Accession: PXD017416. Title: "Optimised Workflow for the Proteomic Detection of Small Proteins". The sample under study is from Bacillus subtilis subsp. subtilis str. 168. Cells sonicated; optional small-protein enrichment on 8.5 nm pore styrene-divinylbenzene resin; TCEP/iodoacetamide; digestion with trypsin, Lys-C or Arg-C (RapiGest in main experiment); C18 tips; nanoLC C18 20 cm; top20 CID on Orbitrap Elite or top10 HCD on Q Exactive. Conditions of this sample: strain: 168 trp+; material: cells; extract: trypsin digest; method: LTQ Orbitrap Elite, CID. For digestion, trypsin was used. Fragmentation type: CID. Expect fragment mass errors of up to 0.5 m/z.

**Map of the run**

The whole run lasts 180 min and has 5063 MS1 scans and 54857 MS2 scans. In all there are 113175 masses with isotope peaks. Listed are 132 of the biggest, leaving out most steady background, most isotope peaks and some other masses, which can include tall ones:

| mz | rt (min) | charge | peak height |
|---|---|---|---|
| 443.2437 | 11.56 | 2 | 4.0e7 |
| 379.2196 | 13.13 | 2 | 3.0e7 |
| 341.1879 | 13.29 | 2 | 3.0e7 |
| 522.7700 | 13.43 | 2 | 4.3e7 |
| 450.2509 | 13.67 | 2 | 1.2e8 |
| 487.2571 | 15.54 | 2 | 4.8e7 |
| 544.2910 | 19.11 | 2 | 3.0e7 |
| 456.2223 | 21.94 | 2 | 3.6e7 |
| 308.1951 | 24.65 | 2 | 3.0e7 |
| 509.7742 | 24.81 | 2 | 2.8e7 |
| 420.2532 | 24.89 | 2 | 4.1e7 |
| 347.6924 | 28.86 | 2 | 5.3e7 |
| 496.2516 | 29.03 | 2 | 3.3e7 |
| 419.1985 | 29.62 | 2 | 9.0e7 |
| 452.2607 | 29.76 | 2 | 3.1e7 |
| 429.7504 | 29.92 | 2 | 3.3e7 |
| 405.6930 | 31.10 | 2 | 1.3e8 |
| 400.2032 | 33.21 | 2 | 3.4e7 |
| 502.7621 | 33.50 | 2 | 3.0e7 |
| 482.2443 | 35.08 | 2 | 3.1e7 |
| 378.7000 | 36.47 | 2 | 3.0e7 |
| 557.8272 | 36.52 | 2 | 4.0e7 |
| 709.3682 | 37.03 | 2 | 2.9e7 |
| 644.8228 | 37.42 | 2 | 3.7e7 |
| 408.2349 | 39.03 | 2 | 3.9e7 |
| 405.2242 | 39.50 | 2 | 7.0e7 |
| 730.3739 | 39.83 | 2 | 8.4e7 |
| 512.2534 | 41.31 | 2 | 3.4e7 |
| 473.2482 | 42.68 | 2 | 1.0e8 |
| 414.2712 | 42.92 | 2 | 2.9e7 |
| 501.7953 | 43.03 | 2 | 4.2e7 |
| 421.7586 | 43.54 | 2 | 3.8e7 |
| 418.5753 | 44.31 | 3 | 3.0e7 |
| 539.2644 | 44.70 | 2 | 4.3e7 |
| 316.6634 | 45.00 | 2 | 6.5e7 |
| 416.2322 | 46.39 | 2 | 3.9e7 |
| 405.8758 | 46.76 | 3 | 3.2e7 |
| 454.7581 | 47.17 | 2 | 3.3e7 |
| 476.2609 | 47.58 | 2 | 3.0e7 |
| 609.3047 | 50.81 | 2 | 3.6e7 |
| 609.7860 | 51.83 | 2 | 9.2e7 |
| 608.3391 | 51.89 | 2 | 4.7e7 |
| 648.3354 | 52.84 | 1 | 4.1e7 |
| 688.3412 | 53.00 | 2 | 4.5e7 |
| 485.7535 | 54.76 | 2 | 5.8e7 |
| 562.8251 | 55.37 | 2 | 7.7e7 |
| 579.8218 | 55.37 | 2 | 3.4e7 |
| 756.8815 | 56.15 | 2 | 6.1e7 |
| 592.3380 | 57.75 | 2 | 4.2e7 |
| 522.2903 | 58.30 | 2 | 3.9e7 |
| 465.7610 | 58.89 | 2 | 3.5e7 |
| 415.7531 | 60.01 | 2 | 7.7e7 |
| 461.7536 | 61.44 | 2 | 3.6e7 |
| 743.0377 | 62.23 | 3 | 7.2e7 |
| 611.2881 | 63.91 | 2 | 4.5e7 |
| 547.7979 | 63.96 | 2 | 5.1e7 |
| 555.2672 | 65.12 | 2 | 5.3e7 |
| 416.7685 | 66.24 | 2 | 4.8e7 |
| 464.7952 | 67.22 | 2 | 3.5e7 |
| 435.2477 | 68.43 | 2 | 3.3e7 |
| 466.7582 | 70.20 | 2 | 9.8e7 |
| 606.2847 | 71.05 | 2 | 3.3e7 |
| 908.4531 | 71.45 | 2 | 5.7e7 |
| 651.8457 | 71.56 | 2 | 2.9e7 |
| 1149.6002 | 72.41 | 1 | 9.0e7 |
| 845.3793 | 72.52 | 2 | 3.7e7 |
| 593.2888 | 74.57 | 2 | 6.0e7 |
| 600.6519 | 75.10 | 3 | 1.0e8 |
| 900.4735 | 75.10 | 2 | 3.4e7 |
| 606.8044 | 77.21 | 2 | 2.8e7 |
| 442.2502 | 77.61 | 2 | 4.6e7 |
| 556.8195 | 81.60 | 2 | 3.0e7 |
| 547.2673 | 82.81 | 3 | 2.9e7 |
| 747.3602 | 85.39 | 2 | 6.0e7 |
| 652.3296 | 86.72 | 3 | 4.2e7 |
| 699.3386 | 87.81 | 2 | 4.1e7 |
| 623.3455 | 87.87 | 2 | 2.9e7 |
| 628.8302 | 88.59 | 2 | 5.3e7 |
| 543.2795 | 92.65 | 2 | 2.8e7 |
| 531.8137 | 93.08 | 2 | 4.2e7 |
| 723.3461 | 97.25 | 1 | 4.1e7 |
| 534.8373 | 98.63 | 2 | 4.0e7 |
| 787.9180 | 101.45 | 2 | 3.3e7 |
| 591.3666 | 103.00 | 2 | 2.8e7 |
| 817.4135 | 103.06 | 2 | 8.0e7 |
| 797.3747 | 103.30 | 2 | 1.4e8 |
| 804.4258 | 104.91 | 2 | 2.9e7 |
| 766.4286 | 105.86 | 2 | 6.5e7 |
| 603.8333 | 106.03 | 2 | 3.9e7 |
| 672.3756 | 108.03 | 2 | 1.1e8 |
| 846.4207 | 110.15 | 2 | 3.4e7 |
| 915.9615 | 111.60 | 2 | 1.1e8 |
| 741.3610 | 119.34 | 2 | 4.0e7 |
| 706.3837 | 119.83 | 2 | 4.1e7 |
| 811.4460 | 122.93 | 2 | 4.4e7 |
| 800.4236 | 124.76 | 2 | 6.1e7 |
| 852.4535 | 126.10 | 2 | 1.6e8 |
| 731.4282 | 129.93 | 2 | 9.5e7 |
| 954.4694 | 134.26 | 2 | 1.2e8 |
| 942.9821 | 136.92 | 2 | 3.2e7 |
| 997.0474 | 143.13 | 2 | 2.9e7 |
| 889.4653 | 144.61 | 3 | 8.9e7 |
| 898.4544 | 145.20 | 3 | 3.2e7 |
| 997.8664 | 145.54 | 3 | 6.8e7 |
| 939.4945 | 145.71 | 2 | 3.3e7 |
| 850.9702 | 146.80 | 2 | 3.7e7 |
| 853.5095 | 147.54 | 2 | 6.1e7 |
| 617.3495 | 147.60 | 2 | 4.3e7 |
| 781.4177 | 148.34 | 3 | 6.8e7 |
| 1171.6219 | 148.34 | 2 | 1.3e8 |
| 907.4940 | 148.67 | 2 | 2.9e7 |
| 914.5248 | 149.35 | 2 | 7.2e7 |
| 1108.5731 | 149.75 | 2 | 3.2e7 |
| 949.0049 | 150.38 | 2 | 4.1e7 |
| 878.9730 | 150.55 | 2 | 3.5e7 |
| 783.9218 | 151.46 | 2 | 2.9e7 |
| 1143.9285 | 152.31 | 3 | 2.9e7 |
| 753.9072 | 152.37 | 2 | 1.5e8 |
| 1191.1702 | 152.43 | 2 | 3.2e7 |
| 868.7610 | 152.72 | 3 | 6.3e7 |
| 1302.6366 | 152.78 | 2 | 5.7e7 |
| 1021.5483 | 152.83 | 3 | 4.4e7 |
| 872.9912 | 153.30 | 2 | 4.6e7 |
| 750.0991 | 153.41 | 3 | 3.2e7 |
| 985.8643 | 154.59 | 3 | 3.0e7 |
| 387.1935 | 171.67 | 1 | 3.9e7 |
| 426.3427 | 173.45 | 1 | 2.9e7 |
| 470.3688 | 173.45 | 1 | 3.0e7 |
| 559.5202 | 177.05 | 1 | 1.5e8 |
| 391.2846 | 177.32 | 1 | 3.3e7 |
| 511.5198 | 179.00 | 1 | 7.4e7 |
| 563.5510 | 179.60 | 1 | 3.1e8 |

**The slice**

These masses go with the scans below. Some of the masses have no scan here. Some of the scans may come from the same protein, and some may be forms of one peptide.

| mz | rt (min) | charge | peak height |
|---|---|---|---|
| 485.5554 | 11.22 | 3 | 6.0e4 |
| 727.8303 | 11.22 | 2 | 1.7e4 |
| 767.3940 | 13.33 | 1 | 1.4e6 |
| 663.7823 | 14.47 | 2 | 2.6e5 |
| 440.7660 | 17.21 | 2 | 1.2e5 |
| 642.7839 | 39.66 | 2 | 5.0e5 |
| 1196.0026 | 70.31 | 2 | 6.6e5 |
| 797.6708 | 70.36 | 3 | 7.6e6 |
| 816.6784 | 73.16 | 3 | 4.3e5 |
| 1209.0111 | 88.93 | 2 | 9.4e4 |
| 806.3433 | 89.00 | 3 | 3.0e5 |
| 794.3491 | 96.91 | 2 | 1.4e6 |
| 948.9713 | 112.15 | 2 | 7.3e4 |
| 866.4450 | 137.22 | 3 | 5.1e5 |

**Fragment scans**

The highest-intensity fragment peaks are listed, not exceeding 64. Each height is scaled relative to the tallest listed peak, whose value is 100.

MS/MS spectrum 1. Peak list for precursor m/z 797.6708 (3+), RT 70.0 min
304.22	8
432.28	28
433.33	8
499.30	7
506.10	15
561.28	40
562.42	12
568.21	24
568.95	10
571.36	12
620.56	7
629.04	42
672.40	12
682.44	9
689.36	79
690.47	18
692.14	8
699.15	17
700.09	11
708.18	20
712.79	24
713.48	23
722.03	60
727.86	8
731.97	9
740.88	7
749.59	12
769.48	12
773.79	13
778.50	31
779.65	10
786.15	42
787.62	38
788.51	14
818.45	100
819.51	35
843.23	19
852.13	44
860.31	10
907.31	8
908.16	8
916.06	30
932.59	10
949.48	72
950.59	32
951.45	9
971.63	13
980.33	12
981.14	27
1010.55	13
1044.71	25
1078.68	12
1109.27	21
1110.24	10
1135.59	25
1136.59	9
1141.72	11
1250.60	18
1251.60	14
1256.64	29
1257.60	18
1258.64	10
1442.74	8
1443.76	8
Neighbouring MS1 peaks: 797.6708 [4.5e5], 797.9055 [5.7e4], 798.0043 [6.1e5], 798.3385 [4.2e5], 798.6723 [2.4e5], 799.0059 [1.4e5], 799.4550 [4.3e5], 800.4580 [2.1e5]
Candidates, best first:
- IGETHEGASQMDWMEQEQER (99%)
Peak assignments:
818.45 y6
689.36 y5
949.48 y7
722.03 b13^2+
852.13 b15^2+
629.04 b12^2+
561.28 y4
787.62 b14^2+
819.51 y6 13C
950.59 y7 13C
778.50 b14-H2O^2+
916.06 b16^2+
1256.64 b12
432.28 y3
1044.71 b18^2+
1135.59 y8
1109.27 b19^2+
1257.60 b12 13C
1250.60 y9
690.47 y5 13C
506.10 b10^2+
1251.60 y9 13C
1010.55 b10
971.63 b17-H2O^2+
571.36 b11^2+
672.40 y5-NH3
980.33 b17^2+
562.42 y4 13C
682.44 y10-H2O^2+
1136.59 y8 13C
1443.76 b13 13C
433.33 y3 13C
1442.74 b13
304.22 y2

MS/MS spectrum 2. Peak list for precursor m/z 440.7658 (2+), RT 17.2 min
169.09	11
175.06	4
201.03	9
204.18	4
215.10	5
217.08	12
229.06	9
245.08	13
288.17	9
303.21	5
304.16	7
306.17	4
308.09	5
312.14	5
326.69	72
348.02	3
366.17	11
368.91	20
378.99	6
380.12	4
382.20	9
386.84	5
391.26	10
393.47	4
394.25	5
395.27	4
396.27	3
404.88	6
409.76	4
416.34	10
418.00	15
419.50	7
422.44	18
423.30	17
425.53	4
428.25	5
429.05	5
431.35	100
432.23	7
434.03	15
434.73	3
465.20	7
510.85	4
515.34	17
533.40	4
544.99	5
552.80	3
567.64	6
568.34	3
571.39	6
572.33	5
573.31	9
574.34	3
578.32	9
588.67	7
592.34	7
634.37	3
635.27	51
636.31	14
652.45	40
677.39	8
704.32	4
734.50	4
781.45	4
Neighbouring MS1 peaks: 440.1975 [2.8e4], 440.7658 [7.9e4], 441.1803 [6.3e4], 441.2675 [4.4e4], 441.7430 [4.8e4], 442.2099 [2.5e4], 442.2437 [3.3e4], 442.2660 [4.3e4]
Candidates, best first:
- VEHVIVGK (99%)
Peak assignments:
431.35 prec-H2O^2+
326.69 y6^2+
652.45 y6
515.34 y5
366.17 b3
416.34 y4
391.26 y7^2+
229.06 b2
201.03 a2
578.32 b5
382.20 y7-H2O^2+
677.39 b6
465.20 b4
303.21 y3
781.45 y7
204.18 y2
734.50 b7
634.37 y6-H2O

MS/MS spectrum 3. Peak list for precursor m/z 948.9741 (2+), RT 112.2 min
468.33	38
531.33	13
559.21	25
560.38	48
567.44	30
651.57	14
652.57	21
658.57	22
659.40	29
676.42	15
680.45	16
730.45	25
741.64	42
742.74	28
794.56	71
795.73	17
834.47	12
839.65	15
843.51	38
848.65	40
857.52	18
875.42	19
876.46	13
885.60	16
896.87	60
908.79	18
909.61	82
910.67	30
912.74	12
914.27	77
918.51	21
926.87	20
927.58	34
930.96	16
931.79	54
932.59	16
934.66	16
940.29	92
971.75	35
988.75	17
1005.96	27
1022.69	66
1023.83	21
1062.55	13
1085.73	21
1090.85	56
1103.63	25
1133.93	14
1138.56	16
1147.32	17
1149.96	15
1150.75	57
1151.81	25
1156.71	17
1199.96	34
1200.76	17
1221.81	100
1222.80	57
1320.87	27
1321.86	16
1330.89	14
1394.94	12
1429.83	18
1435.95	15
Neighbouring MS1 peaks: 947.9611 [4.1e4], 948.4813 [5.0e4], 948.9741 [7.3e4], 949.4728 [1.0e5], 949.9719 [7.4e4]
Candidates, best first:
- QGFEDVAQLDGGIVTYGK (99%)
Peak assignments:
1221.81 y12
940.29 prec-H2O^2+
909.61 y9
794.56 y8
1022.69 y10
1150.75 y11
1222.80 y12 13C
560.38 b5-NH3
468.33 y4
910.67 y9 13C
567.44 y5
659.40 b6-NH3
1320.87 y13
1151.81 y11 13C
1103.63 b10
730.45 b7-NH3
1023.83 y10 13C
875.42 b8
1429.83 b14
857.52 b8-H2O
795.73 y8 13C
1321.86 y13 13C
680.45 y6
1435.95 y14
676.42 b6
1330.89 b13
876.46 b8 13C

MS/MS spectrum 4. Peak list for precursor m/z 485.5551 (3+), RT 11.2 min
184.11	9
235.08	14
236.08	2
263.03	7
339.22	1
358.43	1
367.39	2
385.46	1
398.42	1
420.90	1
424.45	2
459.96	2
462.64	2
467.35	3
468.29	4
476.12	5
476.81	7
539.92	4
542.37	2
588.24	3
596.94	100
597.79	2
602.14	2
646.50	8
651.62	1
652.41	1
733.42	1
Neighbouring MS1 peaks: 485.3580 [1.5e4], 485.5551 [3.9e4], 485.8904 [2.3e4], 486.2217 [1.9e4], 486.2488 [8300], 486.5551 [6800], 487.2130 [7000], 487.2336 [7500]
Candidates, best first:
- YVNC(cam)ANPSC(cam)NKK (99%)
Peak assignments:
596.94 y10^2+
235.08 a2
646.50 y11^2+
263.03 b2
539.92 y9^2+

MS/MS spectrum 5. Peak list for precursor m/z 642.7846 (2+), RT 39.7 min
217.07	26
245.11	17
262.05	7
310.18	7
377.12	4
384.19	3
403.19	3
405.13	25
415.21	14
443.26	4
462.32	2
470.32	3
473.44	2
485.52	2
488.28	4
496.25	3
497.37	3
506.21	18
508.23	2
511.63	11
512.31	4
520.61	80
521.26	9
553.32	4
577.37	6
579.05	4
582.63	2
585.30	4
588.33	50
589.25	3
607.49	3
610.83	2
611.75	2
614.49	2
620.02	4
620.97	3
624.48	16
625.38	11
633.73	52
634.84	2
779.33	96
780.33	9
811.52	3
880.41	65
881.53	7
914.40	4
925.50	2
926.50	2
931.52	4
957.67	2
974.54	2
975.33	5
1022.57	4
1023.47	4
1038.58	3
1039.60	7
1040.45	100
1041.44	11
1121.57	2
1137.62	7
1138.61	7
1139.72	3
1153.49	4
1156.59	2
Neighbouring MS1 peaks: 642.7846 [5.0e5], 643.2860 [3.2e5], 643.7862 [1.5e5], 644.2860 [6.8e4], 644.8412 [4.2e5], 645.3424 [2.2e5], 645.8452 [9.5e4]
Candidates, best first:
- MIC(cam)TPENEYK (99%)
Peak assignments:
1040.45 y8
779.33 y6
520.61 y8^2+
880.41 y7
633.73 prec-H2O^2+
217.07 a2
405.13 b3
506.21 b4
245.11 b2
511.63 y8-H2O^2+
1041.44 y8 13C
780.33 y6 13C
310.18 y2
881.53 y7 13C
577.37 y9^2+
975.33 b8
1153.49 y9
553.32 y4
585.30 b5-H2O
488.28 b4-H2O
377.12 a3
1023.47 y8-NH3

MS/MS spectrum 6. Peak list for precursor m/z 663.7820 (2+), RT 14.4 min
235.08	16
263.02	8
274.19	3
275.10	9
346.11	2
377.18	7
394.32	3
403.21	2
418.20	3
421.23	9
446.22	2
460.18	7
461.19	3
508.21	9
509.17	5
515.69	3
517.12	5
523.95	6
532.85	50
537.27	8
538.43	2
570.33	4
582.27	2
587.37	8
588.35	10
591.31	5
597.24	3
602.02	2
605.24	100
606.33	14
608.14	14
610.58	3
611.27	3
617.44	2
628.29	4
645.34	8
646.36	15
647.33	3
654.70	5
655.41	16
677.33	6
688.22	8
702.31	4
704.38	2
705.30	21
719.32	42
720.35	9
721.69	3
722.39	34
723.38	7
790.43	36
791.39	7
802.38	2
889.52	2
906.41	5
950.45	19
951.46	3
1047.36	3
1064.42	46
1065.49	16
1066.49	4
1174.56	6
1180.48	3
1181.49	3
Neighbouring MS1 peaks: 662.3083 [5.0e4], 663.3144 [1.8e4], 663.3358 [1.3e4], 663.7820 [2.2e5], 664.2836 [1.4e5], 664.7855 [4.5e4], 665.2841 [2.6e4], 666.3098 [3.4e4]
Compared with scan 4, the neutral mass is about 128.09 Da lighter. Recurring here: that scan's b2. Shifted by that mass, divided by the ion's charge: scan 4's y10^2+ to 532.85 (y9^2+ here), y11^2+ to 582.27 (y10^2+ here).
Candidates, best first:
- YVNC(cam)ANPSC(cam)NK (99%)
Peak assignments:
605.24 y5
532.85 y9^2+
1064.42 y9
719.32 y6
790.43 y7
722.39 b6
705.30 b6-NH3
950.45 y8
1065.49 y9 13C
235.08 a2
608.14 b5
606.33 y5 13C
588.35 y5-NH3
720.35 y6 13C
421.23 y3
508.21 y4
537.27 b4
263.02 b2
377.18 b3
723.38 b6 13C
906.41 b8
591.31 b5-NH3
702.31 y6-NH3
951.46 y8 13C
1180.48 b10
1047.36 y9-NH3
1181.49 b10 13C
403.21 y3-H2O
538.43 b4 13C
582.27 y10^2+
802.38 b7-NH3
704.38 b6-H2O

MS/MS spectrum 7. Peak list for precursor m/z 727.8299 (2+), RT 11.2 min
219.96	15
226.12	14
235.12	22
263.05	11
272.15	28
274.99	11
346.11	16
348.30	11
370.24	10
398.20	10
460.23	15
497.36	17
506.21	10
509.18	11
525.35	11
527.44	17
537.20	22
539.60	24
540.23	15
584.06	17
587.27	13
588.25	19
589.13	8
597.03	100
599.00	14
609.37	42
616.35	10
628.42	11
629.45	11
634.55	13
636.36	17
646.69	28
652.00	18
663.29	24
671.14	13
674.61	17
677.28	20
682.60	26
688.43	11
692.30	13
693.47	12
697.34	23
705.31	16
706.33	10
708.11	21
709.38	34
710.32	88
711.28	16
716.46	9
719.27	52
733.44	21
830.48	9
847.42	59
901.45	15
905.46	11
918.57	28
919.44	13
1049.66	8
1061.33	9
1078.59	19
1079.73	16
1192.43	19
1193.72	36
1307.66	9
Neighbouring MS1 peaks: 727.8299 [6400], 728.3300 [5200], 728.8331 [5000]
Compared with scan 6, this peptide measures about 128.10 Da heavier. The peaks in common include that scan's b2 and b4. Moved by the same mass: scan 6's y4 to 636.36 (y5 here), y5 to 733.44 (y6 here), y6 to 847.42 (y7 here), y7 to 918.57 (y8 here), y8 to 1078.59 (y9 here).
Candidates, best first:
- YVNC(cam)ANPSC(cam)NKK (99%)
Peak assignments:
597.03 y10^2+
847.42 y7
719.27 prec-H2O^2+
918.57 y8
235.12 a2
537.20 b4
733.44 y6
1192.43 y10
1078.59 y9
636.36 y5
1079.73 y9 13C
705.31 b6-NH3
901.45 y8-NH3
919.44 y8 13C
263.05 b2
509.18 a4

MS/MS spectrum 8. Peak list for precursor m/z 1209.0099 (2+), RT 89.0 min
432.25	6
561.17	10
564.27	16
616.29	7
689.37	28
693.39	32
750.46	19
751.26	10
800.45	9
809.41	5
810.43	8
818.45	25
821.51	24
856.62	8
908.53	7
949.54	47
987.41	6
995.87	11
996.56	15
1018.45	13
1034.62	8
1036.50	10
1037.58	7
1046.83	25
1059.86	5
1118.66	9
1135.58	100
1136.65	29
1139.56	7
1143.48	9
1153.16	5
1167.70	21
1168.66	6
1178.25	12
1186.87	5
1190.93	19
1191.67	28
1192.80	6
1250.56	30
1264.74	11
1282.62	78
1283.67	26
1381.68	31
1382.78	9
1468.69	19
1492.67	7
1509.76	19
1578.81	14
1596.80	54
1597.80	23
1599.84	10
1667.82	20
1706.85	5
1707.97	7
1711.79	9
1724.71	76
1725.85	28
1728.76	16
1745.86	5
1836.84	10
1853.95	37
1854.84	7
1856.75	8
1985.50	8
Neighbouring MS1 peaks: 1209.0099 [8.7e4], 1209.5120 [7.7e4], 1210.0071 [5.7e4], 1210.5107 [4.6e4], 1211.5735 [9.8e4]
Compared with scan 1, the neutral mass is about 26.01 Da heavier. The peaks in common include that scan's y3, y5, y6, y7, y8 and y9. Moved by the same mass: that scan's b10 to 1036.50, b12 to 1282.62, b13 to 1468.69.
Candidates, best first:
- (+26)-IGETHEGASQMDWMEQEQER (85%)
Peak assignments:
1135.58 y8
1282.62 b12
1724.71 y14
1596.80 y12
949.54 y7
1853.95 y15
693.39 b6
1381.68 y10
1250.56 y9
1136.65 y8 13C
689.37 y5
1725.85 y14 13C
1283.67 b12 13C
818.45 y6
1046.83 y17^2+
821.51 b8
1597.80 y12 13C
1167.70 b11
1667.82 y13
1509.76 y11
1468.69 b13
750.46 b7
1728.76 b15
564.27 b5
1578.81 y12-H2O
995.87 y16^2+
751.26 b7 13C
1599.84 b14
1836.84 y15-NH3
1036.50 b10
800.45 y6-H2O or b14^2+
1711.79 b15-NH3
1382.78 y10 13C
1856.75 b16
1854.84 y15 13C
1037.58 b10 13C
908.53 b9
1492.67 y11-NH3
432.25 y3
1168.66 b11 13C
1706.85 y14-H2O

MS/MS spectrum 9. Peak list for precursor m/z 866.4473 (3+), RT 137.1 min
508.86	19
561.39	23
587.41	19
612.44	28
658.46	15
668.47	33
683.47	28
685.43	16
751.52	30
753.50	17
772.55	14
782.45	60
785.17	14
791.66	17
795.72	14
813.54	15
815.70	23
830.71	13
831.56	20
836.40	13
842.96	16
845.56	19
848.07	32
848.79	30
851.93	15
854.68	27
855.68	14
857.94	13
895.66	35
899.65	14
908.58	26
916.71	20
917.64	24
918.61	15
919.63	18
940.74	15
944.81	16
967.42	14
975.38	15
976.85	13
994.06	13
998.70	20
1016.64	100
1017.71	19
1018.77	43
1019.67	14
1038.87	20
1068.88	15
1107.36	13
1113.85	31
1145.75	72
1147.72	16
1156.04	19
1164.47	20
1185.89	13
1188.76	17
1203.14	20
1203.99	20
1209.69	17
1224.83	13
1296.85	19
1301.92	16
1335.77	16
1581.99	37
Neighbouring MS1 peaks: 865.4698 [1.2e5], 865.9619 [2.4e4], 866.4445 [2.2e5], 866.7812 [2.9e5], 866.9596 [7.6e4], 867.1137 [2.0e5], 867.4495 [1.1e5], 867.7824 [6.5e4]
Candidates, best first:
- (cam)-VLDGAVAVLDAQSGVEPQTETVWR (75%)
Peak assignments:
1016.64 y8
1145.75 y9
782.45 b8
1581.99 b16
895.66 b9
668.47 b14-H2O^2+
683.47 b7
612.44 b6
908.58 y16^2+
561.39 y4
508.86 y8^2+
1296.85 b13
1017.71 y8 13C
919.63 y7
791.66 b16^2+
1209.69 b12
1335.77 b14-H2O
851.93 y15^2+
899.65 y16-H2O^2+
1107.36 y21^2+

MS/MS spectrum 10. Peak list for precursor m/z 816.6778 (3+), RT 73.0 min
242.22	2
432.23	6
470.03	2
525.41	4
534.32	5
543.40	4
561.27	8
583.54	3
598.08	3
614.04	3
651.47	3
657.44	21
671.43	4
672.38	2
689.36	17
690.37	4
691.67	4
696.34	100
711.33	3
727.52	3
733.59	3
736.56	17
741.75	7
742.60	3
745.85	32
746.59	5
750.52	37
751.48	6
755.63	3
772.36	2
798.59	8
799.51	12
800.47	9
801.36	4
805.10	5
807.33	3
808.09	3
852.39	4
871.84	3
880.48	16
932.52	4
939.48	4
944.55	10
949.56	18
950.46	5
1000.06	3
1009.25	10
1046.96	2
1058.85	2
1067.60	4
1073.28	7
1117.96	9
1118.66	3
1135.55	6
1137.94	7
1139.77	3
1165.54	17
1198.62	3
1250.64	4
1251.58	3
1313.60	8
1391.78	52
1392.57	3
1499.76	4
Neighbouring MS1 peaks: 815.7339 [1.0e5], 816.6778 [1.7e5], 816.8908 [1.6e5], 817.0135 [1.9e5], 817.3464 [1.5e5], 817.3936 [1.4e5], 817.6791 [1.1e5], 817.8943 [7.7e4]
Candidates, best first:
- (cam)-IGETHEGASQMDWMEQEQER (35%)
- IGETH(cam)EGASQMDWMEQEQER (20%)
- IGETHE(cam)GASQMDWMEQEQER (5%)
Too few site-determining ions to place the modification firmly.
Peak assignments under the best match:
696.34 a6
750.52 b13^2+
657.44 b12^2+
949.56 y7
689.36 y5
880.48 b15^2+
944.55 b16^2+
1009.25 b17^2+
561.27 y4
1313.60 b12
432.23 y3
1135.55 y8
950.46 y7 13C
534.32 b10^2+
671.43 y5-H2O
1067.60 b10
852.39 b8
1250.64 y9
939.48 b9
1499.76 b13
690.37 y5 13C
1251.58 y9 13C
1198.62 b11

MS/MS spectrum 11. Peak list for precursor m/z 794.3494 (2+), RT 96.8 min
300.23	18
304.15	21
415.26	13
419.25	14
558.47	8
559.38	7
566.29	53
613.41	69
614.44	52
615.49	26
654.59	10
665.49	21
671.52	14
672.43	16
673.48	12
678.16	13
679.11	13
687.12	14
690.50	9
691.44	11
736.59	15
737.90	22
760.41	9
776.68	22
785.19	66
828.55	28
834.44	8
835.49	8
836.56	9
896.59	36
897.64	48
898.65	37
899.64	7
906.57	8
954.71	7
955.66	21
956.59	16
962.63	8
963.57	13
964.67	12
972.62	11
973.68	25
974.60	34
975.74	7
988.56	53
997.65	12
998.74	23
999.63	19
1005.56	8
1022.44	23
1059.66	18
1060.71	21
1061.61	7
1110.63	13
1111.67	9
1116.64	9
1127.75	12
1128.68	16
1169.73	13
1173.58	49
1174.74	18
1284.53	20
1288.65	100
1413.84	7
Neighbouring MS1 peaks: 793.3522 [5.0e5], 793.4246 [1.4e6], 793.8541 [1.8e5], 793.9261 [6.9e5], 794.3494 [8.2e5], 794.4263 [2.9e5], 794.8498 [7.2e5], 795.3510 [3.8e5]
Candidates, best first:
- LWDGQC(cam)YVFDER (99%)
Peak assignments:
1288.65 y10
785.19 prec-H2O^2+
566.29 y4
988.56 y7
1173.58 y9
828.55 y6
1022.44 b8
737.90 y11^2+
665.49 y5
304.15 y2
1284.53 b10
1174.74 y9 13C
300.23 b2
419.25 y3
1169.73 b9
415.26 b3
1116.64 y8
760.41 b6
1005.56 b8-NH3
906.57 b7-NH3
1413.84 b11

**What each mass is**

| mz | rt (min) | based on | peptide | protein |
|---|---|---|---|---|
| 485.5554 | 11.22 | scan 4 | YVNC(cam)ANPSC(cam)NKK | trhO |
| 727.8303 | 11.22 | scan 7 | YVNC(cam)ANPSC(cam)NKK | trhO |
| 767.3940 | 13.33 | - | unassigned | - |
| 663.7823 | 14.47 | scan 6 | YVNC(cam)ANPSC(cam)NK | trhO |
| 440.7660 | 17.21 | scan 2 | VEHVIVGK | trhO |
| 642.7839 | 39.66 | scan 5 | MIC(cam)TPENEYK | trhO |
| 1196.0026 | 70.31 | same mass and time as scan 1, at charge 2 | IGETHEGASQMDWMEQEQER | fusA |
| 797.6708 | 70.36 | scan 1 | IGETHEGASQMDWMEQEQER | fusA |
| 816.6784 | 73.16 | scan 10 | (cam)-IGETHEGASQMDWMEQEQER (only a guess) | fusA, if the peptide is right |
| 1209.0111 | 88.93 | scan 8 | (+26)-IGETHEGASQMDWMEQEQER | fusA |
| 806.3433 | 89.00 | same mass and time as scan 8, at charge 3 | (+26)-IGETHEGASQMDWMEQEQER | fusA |
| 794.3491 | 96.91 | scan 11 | LWDGQC(cam)YVFDER | trhO |
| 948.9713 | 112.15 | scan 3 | QGFEDVAQLDGGIVTYGK | trhO |
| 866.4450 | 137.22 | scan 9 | (cam)-VLDGAVAVLDAQSGVEPQTETVWR (uncertain) | fusA, if the peptide is right |

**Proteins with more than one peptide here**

- Scans 2, 3, 4, 5, 6, 7 and 11: 6 peptides of tRNA uridine(34) hydroxylase (trhO, O31457). These scans cover residues 195-212, 220-231, 239-246 and 257-278 of its 322 residues.